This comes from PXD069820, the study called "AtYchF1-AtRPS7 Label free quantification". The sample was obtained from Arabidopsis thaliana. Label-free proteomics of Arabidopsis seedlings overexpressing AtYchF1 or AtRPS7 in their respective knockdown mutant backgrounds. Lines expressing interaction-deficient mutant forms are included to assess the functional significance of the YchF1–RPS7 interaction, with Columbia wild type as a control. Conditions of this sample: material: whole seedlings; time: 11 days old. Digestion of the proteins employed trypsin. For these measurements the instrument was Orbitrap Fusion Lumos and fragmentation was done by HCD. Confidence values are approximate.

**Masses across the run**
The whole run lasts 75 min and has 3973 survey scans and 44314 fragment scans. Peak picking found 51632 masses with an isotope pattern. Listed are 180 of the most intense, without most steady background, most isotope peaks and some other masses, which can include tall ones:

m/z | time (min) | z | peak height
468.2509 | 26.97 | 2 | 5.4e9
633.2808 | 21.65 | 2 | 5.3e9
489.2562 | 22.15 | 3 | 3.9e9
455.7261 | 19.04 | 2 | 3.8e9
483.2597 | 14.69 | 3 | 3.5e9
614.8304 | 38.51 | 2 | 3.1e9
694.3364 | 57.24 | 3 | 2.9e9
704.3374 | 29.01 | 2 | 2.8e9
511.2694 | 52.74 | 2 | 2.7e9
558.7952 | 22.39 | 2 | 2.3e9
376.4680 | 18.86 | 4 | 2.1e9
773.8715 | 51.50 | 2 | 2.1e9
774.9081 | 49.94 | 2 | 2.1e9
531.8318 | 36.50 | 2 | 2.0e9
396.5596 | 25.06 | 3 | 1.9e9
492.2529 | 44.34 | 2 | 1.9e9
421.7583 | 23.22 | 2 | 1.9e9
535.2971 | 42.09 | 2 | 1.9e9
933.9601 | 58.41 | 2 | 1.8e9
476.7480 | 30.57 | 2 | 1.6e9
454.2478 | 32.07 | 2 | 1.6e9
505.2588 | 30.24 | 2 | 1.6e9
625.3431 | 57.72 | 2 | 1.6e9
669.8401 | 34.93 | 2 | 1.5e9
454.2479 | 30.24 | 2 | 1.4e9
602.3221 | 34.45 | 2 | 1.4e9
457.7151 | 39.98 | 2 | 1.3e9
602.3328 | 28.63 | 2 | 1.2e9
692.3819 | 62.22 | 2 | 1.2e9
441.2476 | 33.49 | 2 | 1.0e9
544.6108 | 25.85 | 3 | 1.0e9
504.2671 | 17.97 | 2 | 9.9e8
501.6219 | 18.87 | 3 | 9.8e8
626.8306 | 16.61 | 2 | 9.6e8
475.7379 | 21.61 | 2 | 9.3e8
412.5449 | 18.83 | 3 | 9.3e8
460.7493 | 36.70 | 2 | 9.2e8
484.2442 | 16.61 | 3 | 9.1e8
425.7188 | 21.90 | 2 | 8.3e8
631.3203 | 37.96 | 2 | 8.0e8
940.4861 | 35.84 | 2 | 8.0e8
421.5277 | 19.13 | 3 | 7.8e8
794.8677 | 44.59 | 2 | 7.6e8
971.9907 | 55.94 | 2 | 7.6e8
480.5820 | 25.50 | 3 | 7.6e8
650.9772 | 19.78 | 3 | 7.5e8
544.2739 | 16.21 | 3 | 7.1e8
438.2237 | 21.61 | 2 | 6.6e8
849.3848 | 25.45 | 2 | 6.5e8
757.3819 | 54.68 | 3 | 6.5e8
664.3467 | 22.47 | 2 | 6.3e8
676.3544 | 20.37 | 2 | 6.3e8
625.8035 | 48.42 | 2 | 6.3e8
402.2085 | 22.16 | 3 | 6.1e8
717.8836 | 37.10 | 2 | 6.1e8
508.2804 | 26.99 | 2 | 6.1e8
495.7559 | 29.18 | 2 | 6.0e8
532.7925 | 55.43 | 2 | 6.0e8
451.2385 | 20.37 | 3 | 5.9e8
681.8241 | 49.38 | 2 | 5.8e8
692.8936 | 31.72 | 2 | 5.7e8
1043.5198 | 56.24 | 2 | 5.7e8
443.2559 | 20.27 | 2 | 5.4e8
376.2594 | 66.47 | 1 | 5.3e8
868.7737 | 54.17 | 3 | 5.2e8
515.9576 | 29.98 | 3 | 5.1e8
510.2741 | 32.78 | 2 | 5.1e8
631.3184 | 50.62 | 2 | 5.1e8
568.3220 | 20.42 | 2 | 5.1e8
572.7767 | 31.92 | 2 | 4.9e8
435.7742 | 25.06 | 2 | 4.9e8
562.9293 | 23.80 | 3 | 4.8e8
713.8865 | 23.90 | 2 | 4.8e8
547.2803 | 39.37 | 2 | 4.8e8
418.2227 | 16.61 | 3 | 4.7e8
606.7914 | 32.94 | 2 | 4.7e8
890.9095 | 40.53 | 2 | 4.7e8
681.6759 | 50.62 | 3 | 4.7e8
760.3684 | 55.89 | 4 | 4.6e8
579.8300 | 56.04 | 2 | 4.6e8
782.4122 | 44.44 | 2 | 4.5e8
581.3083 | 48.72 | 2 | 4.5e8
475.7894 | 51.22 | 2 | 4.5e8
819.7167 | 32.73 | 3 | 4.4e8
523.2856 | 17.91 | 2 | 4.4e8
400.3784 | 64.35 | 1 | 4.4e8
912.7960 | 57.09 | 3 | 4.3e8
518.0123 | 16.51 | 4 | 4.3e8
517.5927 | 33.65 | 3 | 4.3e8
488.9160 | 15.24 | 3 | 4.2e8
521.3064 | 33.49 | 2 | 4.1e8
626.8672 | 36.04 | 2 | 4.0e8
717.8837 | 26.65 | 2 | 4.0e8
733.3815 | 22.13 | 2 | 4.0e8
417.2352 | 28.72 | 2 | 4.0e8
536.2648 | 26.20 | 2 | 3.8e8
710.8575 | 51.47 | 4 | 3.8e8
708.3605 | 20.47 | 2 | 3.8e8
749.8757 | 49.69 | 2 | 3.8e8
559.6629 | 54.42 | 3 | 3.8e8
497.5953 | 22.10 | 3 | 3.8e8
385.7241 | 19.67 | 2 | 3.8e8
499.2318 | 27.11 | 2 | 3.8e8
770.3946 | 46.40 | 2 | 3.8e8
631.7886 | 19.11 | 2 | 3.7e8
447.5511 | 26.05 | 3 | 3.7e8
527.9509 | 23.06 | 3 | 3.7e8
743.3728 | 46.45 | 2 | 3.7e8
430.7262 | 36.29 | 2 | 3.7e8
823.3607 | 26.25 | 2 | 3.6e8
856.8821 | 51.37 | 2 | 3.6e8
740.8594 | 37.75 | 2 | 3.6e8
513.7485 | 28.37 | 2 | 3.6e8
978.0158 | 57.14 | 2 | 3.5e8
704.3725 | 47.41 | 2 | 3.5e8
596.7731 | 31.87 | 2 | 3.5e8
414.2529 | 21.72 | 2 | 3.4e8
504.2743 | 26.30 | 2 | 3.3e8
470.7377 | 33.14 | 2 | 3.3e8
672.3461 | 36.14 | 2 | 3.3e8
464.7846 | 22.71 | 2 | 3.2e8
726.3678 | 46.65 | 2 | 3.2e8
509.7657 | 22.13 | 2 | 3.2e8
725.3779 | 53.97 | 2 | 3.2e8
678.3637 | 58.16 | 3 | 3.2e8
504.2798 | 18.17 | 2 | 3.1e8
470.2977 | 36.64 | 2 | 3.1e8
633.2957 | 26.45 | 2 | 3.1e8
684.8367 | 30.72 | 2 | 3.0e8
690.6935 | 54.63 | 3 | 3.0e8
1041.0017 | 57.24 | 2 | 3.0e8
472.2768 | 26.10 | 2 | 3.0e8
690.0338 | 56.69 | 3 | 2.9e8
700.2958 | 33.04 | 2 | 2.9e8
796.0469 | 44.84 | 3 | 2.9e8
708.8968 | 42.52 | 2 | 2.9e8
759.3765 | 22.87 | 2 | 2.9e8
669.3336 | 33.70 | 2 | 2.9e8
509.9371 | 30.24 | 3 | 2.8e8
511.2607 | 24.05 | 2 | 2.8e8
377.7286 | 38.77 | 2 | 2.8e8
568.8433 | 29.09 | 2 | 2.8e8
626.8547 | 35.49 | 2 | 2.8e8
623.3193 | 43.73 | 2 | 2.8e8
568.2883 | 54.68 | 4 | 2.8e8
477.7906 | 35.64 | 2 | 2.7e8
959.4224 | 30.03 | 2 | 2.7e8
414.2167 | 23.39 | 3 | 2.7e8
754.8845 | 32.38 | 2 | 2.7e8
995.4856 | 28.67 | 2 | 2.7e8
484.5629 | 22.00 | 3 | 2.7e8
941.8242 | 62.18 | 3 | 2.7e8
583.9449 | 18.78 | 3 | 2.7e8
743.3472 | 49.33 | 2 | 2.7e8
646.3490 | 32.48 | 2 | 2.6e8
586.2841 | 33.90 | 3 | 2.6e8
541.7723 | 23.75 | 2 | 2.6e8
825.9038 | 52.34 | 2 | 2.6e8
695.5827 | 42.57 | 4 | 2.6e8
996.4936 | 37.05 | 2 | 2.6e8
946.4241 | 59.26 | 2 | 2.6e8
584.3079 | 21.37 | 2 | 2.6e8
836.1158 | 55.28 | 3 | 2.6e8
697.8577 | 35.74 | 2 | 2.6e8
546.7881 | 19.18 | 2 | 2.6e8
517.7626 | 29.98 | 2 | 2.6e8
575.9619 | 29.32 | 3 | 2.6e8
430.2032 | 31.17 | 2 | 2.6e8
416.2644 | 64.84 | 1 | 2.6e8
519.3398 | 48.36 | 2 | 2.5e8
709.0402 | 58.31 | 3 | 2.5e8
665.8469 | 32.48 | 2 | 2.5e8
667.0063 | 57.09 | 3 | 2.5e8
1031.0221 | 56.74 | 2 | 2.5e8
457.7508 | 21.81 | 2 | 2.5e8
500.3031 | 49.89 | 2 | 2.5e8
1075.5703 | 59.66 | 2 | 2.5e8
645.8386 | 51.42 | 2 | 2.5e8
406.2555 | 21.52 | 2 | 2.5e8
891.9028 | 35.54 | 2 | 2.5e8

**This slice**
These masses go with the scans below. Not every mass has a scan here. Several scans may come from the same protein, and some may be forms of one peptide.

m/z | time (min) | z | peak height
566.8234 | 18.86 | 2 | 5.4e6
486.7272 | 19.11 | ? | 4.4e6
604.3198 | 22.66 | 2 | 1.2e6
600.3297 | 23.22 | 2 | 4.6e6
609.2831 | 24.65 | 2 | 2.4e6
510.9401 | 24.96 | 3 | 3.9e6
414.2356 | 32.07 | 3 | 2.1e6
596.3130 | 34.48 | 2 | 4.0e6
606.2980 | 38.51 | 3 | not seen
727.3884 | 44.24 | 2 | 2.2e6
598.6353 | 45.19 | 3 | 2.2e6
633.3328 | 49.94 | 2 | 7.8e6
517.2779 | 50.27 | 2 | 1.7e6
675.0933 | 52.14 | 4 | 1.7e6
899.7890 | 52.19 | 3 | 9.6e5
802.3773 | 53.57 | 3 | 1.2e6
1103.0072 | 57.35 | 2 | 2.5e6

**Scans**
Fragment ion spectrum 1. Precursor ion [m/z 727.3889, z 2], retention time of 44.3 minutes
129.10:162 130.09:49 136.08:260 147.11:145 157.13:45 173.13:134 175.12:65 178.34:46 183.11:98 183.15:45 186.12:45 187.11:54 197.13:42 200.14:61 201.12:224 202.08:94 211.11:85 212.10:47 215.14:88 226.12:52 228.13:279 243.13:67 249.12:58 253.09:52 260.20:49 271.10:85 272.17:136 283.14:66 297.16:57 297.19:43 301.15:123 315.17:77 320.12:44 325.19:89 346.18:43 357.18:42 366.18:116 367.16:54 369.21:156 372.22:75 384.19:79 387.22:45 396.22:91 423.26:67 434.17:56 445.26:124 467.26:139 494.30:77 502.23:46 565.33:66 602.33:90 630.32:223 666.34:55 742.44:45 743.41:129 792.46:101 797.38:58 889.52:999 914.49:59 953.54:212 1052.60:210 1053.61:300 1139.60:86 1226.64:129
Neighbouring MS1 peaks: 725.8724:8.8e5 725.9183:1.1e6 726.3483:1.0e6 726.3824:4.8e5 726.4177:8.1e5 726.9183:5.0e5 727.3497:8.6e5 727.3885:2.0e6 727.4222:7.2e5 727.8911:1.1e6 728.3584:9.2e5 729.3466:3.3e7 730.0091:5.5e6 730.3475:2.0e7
Proposed sequence: LNSSYPGGLAAYIK
Estimated confidence: 0.99
Runners-up: none
Protein: UDP-sugar pyrophosphorylase (USP, Q9C5I1)
Peak identities: 147.11 y1; 260.20 y2; 423.26 y3; 494.30 y4; 565.33 y5; 792.46 y8; 889.52 y9; 445.26 y9²⁺; 1139.60 y11; 1226.64 y12; 228.13 b2; 315.17 b3; 129.10 y1-H2O; 130.09 y1-NH3; 211.11 b2-NH3; 297.16 b3-H2O; 384.19 b4-H2O; 200.14 a2; 202.08 NS internal; 212.10 PGG internal; 325.19 PGGL internal; 396.22 PGGLA internal; 467.26 PGGLAA internal; 136.08 imm. Y

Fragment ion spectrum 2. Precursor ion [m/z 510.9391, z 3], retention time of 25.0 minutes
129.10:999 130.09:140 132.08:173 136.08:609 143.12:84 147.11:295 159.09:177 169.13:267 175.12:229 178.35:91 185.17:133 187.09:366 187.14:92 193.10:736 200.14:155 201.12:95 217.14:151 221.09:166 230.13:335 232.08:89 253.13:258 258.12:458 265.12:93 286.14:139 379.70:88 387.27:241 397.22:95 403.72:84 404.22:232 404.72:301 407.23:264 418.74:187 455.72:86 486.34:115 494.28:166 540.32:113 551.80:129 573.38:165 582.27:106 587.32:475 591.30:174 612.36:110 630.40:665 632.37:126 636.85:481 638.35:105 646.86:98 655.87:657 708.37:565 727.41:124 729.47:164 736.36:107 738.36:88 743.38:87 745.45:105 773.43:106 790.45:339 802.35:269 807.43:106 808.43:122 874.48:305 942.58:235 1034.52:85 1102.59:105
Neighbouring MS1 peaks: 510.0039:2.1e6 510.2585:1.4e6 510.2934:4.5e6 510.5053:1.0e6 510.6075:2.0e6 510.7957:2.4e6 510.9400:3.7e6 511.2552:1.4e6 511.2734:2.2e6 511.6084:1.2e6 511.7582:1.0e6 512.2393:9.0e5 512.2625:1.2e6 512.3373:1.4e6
Proposed sequence: GYSGSHGGVVGSVLVR
Estimated confidence: 0.99
Runners-up: none
Protein: Maf-like protein (At5g66550, A0A1P8BDL4)
Peak identities: 175.12 y1; 387.27 y3; 486.34 y4; 573.38 y5; 630.40 y6; 729.47 y7; 942.58 y10; 540.32 y11²⁺; 612.36 y13²⁺; 655.87 y14²⁺; 221.09 b2; 802.35 b9; 646.86 y14-H2O²⁺; 193.10 a2; 136.08 imm. Y

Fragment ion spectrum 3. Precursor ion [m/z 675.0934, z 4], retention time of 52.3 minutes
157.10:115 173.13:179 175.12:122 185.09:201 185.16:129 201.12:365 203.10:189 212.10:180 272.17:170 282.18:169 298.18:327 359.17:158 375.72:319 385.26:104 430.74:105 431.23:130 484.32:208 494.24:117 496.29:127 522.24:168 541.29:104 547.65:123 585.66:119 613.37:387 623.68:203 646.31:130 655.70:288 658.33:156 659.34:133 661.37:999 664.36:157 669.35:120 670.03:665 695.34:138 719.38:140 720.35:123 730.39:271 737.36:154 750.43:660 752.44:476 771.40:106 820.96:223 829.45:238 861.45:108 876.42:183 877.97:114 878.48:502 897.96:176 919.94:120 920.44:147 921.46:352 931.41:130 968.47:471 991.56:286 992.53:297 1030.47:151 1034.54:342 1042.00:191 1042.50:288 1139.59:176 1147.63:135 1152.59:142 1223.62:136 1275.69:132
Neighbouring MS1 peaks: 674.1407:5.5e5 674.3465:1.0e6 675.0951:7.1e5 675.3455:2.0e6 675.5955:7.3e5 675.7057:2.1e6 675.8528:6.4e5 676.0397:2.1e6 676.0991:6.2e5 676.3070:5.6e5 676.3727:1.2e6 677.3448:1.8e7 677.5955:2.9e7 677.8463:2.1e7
Proposed sequence: TTIVSIFPSPMHYAGPTEVQWHAK
Estimated confidence: 0.90
Runners-up: none
Protein: ATP sulfurylase 2 (APS2, Q43870)
Peak identities: 541.29 y4; 669.35 y5; 1152.59 y10; 1223.62 y11; 876.42 y15²⁺; 919.94 y16²⁺; 968.47 y17²⁺; 1042.00 y18²⁺; 203.10 b2; 201.12 y2-NH3; 185.09 b2-H2O; 298.18 b3-H2O; 920.44 y16²⁺ 13C; 1042.50 y18²⁺ 13C

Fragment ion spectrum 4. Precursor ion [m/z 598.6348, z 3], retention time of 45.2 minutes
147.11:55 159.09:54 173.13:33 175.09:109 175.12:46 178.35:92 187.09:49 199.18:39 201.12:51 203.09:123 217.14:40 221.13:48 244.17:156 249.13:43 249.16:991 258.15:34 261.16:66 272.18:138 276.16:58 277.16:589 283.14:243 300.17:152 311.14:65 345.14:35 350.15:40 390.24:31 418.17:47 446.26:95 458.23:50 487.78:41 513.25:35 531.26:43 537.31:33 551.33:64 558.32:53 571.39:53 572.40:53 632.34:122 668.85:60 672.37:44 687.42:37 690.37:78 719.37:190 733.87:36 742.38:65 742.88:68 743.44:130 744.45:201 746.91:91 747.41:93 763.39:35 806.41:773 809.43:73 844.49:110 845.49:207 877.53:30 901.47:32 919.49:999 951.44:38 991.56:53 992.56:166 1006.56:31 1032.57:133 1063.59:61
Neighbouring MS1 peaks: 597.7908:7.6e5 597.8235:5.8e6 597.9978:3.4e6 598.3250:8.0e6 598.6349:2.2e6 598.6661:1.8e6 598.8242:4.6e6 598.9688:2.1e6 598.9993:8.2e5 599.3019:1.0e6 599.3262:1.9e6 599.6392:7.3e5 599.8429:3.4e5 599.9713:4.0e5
Proposed sequence: FYFSNEENGLLHVPK
Estimated confidence: 0.90
Runners-up: none
Protein: ER membrane protein complex subunit 3 (At4g12590, Q9SU27)
Peak identities: 147.11 y1; 244.17 y2; 877.53 y8; 668.85 y12²⁺; 742.38 y13²⁺; 311.14 b2; 733.87 y13-NH3²⁺; 283.14 a2; 742.88 y13²⁺ 13C
Another precursor seems to contribute: YLISSWGIEK, 2+, precursor 598.32. Ions: 276.16 y2; 277.16 b2; 390.24 b3; 446.26 y4; 632.34 y5; 719.37 y6; 806.41 y7; 919.49 y8; 1032.57 y9

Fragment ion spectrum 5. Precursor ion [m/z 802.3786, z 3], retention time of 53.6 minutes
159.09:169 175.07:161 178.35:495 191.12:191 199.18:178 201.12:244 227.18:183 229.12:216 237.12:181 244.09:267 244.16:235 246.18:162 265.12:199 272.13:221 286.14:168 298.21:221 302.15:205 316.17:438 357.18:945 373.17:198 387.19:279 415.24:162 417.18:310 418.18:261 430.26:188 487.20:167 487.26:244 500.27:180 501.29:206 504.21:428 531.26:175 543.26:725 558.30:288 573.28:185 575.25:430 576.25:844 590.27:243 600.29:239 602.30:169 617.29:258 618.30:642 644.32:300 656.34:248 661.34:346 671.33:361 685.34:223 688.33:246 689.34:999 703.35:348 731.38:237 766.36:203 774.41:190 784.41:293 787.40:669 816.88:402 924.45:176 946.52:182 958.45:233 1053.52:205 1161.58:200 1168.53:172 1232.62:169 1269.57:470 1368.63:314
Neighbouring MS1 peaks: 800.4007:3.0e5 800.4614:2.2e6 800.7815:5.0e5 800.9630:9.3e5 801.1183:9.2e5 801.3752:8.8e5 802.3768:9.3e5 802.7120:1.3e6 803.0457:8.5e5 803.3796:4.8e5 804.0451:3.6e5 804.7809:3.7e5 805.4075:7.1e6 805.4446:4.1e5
Proposed sequence: SSDQELLTYVTDEHPEWEVK
Estimated confidence: 0.99
Runners-up: none
Protein: 26S proteasome non-ATPase regulatory subunit 8 homolog A (RPN12A, Q9SGW3)
Peak identities: 246.18 y2; 787.40 y6; 924.45 y7; 1053.52 y8; 1168.53 y9; 1269.57 y10; 1368.63 y11; 766.36 y12²⁺; 816.88 y13²⁺; 175.07 b2; 576.25 y9-NH3²⁺; 159.09 imm. W

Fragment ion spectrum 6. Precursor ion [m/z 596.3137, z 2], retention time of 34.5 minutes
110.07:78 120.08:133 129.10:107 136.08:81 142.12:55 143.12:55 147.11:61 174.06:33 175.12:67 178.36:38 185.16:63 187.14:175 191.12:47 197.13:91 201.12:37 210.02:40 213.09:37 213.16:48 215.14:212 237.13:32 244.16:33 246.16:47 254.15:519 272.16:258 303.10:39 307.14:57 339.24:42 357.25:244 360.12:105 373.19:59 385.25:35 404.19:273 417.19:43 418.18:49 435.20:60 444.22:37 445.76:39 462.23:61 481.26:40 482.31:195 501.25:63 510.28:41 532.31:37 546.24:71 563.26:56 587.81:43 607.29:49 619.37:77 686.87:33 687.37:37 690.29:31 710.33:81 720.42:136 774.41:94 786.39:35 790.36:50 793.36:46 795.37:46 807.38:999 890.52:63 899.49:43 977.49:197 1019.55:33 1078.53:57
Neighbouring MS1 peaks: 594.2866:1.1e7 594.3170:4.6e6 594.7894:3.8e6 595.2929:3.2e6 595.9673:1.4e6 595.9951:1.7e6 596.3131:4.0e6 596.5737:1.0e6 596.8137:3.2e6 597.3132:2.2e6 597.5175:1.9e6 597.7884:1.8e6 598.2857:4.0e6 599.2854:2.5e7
Proposed sequence: LTGLPFQQC[+57.0215]K
Estimated confidence: 0.99
Runners-up: none
Protein: Nuclear transport factor 2A (NTF2A, Q9FZK4)
Peak identities: 147.11 y1; 307.14 y2; 435.20 y3; 563.26 y4; 710.33 y5; 807.38 y6; 404.19 y6²⁺; 977.49 y8; 1078.53 y9; 215.14 b2; 272.16 b3; 385.25 b4; 129.10 y1-H2O; 417.19 y3-H2O; 418.18 y3-NH3; 546.24 y4-NH3; 790.36 y6-NH3; 197.13 b2-H2O; 254.15 b3-H2O; 187.14 a2; 244.16 a3; 357.25 a4; 373.19 PFQ internal; 501.25 PFQQ internal; 120.08 imm. F

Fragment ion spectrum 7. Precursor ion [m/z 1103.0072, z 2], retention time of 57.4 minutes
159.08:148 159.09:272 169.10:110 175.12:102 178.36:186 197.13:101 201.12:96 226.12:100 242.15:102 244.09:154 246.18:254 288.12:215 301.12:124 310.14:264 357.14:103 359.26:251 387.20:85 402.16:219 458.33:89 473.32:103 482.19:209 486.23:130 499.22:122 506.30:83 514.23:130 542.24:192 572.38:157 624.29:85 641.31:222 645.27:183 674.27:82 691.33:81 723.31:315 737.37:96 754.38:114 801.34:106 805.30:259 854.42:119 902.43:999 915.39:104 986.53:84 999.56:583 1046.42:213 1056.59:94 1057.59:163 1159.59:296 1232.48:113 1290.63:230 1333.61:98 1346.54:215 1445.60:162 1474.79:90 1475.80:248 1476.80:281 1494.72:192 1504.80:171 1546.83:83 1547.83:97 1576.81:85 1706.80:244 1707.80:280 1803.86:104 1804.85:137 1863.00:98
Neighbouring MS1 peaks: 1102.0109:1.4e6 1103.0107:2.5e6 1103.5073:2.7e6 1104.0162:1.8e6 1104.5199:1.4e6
Proposed sequence: TGENPPDGFMC[+57.0215]PSGWNVLVK
Estimated confidence: 0.99
Runners-up: none
Protein: ATP sulfurylase 2 (APS2, Q43870)
Peak identities: 246.18 y2; 359.26 y3; 458.33 y4; 572.38 y5; 999.56 y9; 1159.59 y10; 1290.63 y11; 1494.72 y13; 1706.80 y15; 1803.86 y16; 902.43 y16²⁺; 159.08 b2; 288.12 b3; 402.16 b4; 499.22 b5; 915.39 b9; 1046.42 b10; 482.19 b5-NH3; 244.09 EN internal; 301.12 GEN internal; 310.14 PPD internal; 514.23 PPDGF internal; 542.24 PSGWN internal; 641.31 PSGWNV internal; 645.27 PPDGFM internal; 159.09 imm. W; 1707.80 y15 13C; 1804.85 y16 13C

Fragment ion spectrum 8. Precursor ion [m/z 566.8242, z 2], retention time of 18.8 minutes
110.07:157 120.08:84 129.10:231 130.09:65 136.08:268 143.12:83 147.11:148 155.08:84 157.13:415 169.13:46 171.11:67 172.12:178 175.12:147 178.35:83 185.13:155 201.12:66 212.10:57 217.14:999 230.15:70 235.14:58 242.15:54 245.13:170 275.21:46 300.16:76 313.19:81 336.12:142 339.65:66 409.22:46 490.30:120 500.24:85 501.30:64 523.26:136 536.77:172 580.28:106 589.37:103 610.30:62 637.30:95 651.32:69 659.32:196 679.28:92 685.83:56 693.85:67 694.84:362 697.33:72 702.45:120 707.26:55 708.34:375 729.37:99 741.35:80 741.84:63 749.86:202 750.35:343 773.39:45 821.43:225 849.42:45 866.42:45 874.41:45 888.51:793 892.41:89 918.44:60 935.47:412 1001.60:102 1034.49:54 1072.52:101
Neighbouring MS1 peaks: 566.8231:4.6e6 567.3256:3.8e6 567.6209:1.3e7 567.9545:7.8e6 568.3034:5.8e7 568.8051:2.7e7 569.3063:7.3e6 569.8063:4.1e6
Proposed sequence: MIGELVNTKK
Estimated confidence: 0.99
Runners-up: none
Protein: CobW C-terminal domain-containing protein (At1g80480, A0A654ESB2)
Peak identities: 147.11 y1; 275.21 y2; 490.30 y4; 589.37 y5; 702.45 y6; 888.51 y8; 1001.60 y9; 501.30 y9²⁺; 245.13 b2; 129.10 y1-H2O; 130.09 y1-NH3; 217.14 a2; 300.16 IGE internal
Another precursor seems to contribute: ALQAGTSHNLGQNFSR, 3+, precursor 567.62. Ions: 175.12 y1; 185.13 b2; 313.19 b3; 409.22 y3; 523.26 y4; 651.32 y5; 708.34 y6; 821.43 y7; 935.47 y8; 1072.52 y9

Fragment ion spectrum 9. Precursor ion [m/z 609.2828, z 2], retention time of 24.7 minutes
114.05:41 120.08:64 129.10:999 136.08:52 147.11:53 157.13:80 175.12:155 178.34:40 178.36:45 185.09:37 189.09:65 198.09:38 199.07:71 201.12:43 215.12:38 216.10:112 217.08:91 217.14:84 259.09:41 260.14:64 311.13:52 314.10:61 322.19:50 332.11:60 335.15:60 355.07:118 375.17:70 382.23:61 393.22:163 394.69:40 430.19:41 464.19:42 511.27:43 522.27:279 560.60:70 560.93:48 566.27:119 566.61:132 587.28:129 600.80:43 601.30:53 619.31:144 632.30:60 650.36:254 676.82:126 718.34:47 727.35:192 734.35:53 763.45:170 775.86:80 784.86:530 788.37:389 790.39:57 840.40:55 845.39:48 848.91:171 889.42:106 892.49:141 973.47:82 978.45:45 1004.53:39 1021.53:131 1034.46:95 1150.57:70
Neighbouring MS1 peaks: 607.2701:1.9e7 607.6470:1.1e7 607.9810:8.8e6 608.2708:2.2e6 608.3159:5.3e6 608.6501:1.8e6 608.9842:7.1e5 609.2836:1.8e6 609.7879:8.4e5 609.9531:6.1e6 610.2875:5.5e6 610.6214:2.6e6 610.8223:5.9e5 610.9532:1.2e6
Proposed sequence: [+42.0106]-ASQTPNLEC[+57.0215]R
Estimated confidence: 0.90
Runners-up: none
Protein: Eukaryotic translation initiation factor 2 subunit alpha homolog (At2g40290, Q9SIZ2)
Peak identities: 175.12 y1; 335.15 y2; 464.19 y3; 788.37 y6; 394.69 y6²⁺; 889.42 y7; 114.05 b1; 430.19 b4; 311.13 b3-H2O

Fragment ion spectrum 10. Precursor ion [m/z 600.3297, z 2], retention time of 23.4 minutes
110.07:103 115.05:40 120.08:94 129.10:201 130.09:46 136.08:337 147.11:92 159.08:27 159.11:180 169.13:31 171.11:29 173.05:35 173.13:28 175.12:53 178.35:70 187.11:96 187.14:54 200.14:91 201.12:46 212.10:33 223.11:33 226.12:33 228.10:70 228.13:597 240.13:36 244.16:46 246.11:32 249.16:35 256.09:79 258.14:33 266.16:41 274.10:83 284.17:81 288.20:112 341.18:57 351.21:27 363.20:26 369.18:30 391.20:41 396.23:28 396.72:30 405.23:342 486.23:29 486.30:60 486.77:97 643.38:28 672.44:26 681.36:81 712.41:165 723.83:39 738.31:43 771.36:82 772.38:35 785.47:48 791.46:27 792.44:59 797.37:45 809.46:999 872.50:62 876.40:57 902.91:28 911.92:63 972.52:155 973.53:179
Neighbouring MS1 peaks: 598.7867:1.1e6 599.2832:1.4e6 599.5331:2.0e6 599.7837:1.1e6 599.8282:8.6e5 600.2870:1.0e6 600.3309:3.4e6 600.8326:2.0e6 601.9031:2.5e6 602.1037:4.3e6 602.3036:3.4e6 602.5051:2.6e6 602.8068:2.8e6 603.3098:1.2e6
Proposed sequence: [+43.0058]-ALYPPRPTNK
Estimated confidence: 0.80
Runners-up: none
Protein: BIIDXI-like protein At5g11420 (At5g11420, Q9LYE7), if the peptide is right
Peak identities: 147.11 y1; 712.41 y6; 809.46 y7; 405.23 y7²⁺; 972.52 y8; 486.77 y8²⁺; 115.05 b1; 228.13 b2; 391.20 b3; 129.10 y1-H2O; 130.09 y1-NH3; 791.46 y7-H2O; 792.44 y7-NH3; 396.23 y7-H2O²⁺; 396.72 y7-NH3²⁺; 200.14 a2; 363.20 a3; 351.21 PPR internal; 136.08 imm. Y; 973.53 y8 13C

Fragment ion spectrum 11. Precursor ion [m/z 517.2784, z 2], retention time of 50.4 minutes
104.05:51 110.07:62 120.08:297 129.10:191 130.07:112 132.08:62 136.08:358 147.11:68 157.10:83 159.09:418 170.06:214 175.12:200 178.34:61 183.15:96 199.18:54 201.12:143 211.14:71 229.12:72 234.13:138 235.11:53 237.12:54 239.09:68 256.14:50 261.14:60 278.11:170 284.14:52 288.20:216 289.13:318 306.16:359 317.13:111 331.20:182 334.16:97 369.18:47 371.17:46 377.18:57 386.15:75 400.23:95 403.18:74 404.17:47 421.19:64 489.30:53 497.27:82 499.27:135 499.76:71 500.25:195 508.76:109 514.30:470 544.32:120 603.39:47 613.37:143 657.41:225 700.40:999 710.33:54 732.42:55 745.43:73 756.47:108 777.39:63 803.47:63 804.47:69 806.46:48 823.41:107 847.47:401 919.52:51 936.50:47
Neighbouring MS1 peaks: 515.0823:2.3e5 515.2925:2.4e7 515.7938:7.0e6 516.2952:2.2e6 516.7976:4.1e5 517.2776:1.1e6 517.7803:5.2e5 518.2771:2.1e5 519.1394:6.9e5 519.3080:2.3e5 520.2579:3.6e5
Proposed sequence: WFSVPELR
Estimated confidence: 0.99
Runners-up: none
Protein: AT3g61540/F2A19_140 (F2A19.140, Q9M314)
Peak identities: 175.12 y1; 288.20 y2; 514.30 y4; 613.37 y5; 700.40 y6; 847.47 y7; 334.16 b2; 421.19 b3; 497.27 y4-NH3; 403.18 b3-H2O; 306.16 a2; 508.76 prec-NH3²⁺; 235.11 FS internal; 120.08 imm. F; 159.09 imm. W

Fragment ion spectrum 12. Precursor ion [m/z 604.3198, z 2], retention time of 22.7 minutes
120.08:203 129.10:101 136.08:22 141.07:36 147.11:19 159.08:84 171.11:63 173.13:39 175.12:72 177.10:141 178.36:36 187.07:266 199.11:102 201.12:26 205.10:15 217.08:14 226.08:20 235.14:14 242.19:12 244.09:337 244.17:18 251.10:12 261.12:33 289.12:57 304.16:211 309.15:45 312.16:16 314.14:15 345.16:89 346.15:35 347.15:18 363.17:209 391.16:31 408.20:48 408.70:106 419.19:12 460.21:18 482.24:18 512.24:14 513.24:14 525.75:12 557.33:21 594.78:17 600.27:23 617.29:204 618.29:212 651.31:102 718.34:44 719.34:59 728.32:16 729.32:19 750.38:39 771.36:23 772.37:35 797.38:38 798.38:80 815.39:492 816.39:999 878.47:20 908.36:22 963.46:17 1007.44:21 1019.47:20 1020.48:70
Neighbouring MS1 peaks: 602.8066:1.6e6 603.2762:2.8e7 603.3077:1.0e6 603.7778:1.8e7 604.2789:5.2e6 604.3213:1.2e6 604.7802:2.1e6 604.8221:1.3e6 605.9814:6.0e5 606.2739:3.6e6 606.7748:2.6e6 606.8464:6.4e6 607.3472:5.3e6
Proposed sequence: DTLKVPYESR
Estimated confidence: 0.90
Runners-up: none
Protein: BIIDXI-like protein At5g11420 (At5g11420, Q9LYE7)
Peak identities: 175.12 y1; 651.31 y5; 750.38 y6; 878.47 y7; 217.08 b2; 557.33 b5; 312.16 b3-H2O; 136.08 imm. Y
Another precursor seems to contribute: GEGFPTPTDER, 2+, precursor 603.28. Ions: 187.07 b2; 244.09 b3; 304.16 y2; 391.16 b4; 419.19 y3; 617.29 y5; 718.34 y6; 815.39 y7; 1019.47 y9

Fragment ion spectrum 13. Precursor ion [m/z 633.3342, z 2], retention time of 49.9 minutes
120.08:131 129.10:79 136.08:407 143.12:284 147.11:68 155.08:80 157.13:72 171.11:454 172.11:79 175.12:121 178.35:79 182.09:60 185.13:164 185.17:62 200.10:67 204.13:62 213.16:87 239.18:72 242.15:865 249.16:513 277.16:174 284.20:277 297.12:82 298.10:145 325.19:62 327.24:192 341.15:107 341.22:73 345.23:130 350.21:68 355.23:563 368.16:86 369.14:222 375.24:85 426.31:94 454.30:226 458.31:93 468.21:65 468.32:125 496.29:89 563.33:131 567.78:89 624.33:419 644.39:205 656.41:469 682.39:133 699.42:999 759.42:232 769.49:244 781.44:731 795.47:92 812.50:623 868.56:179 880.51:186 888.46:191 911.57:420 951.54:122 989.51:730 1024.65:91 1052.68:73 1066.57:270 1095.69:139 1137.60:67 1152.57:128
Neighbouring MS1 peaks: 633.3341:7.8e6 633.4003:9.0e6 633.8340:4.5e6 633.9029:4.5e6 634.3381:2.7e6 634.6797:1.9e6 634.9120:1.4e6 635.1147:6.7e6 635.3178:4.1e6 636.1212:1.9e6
Proposed sequence: QADAVFAFQLR
Estimated confidence: 0.99
Runners-up: none
Protein: ATP sulfurylase 2 (APS2, Q43870)
Peak identities: 175.12 y1; 563.33 y4; 781.44 y6; 880.51 y7; 951.54 y8; 1066.57 y9; 1137.60 y10; 200.10 b2; 182.09 b2-H2O; 297.12 b3-H2O; 298.10 b3-NH3; 368.16 b4-H2O; 369.14 b4-NH3; 468.21 b5-NH3; 172.11 a2; 624.33 prec-H2O²⁺; 120.08 imm. F

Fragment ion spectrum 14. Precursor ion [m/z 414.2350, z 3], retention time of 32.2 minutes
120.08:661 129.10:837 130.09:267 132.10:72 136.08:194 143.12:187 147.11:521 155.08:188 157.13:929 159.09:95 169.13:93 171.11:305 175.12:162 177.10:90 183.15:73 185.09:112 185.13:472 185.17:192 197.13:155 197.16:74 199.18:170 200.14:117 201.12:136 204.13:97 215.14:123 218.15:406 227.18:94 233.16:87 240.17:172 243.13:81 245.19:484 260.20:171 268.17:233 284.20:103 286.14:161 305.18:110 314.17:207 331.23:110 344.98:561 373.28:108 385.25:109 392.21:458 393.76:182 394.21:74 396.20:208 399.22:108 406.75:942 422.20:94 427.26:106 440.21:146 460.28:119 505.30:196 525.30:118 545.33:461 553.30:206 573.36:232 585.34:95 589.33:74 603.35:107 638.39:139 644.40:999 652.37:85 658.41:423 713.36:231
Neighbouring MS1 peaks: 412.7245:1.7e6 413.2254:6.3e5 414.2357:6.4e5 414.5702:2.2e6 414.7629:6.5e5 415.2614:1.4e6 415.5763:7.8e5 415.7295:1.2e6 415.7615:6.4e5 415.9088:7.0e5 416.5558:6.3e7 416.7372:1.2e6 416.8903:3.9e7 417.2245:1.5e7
Proposed sequence: AKEFLFISGTK
Estimated confidence: 0.99
Runners-up: none
Protein: ATP sulfurylase 2 (APS2, Q43870)
Peak identities: 147.11 y1; 305.18 y3; 392.21 y4; 505.30 y5; 652.37 y6; 585.34 y10²⁺; 200.14 b2; 589.33 b5; 129.10 y1-H2O; 130.09 y1-NH3; 120.08 imm. F

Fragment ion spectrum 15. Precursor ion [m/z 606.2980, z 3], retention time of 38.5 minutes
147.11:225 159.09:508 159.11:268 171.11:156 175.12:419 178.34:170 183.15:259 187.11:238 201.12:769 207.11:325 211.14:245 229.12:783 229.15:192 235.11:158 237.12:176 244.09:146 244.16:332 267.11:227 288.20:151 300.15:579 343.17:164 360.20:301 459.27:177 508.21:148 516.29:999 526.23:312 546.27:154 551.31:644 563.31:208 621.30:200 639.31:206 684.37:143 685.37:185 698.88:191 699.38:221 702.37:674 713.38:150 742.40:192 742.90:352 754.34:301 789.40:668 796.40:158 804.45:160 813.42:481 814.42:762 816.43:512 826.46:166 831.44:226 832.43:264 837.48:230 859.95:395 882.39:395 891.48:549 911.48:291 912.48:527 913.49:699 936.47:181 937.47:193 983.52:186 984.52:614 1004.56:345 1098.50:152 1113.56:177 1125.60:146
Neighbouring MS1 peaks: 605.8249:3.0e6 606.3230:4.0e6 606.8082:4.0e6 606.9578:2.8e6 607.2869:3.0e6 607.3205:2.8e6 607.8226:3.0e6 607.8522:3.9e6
Proposed sequence: unidentified
Part of the spectrum fits: HETASIDQFSWGVANR, 3+, precursor 606.62. Ions: 175.12 y1; 267.11 b2; 360.20 y3; 459.27 y4; 516.29 y5; 526.23 b5; 639.31 b6; 702.37 y6; 754.34 b7; 789.40 y7; 882.39 b8; 936.47 y8

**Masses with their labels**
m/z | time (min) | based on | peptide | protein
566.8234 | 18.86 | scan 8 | MIGELVNTKK | CobW C-terminal domain-containing protein (A0A654ESB2)
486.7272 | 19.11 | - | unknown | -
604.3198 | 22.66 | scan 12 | DTLKVPYESR | At5g11420
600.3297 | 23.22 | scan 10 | [+43.0058]-ALYPPRPTNK (uncertain) | At5g11420, if the peptide is right
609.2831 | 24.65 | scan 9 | [+42.0106]-ASQTPNLEC[+57.0215]R | At2g40290
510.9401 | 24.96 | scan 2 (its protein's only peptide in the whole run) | GYSGSHGGVVGSVLVR | Maf-like protein (A0A1P8BDL4) (rests on one peptide)
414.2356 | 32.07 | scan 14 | AKEFLFISGTK | APS2
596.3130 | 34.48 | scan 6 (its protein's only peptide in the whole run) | LTGLPFQQC[+57.0215]K | NTF2A (rests on one peptide)
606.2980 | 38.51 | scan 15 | unknown | -
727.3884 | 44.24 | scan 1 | LNSSYPGGLAAYIK | USP
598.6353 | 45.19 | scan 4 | FYFSNEENGLLHVPK | ER membrane protein complex subunit 3 (Q9SU27)
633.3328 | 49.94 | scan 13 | QADAVFAFQLR | APS2
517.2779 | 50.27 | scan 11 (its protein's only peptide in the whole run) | WFSVPELR | F2A19.140 (rests on one peptide)
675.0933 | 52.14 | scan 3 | TTIVSIFPSPMHYAGPTEVQWHAK | APS2
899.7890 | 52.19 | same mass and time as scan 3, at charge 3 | TTIVSIFPSPMHYAGPTEVQWHAK | APS2
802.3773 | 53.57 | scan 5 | SSDQELLTYVTDEHPEWEVK | RPN12A
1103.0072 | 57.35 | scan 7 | TGENPPDGFMC[+57.0215]PSGWNVLVK | APS2

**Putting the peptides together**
- Scans 3, 7, 13 and 14: 4 peptides of ATP sulfurylase 2 (APS2, Q43870). These scans cover residues 253-263, 327-350, 422-432 and 439-458 of its 476 residues.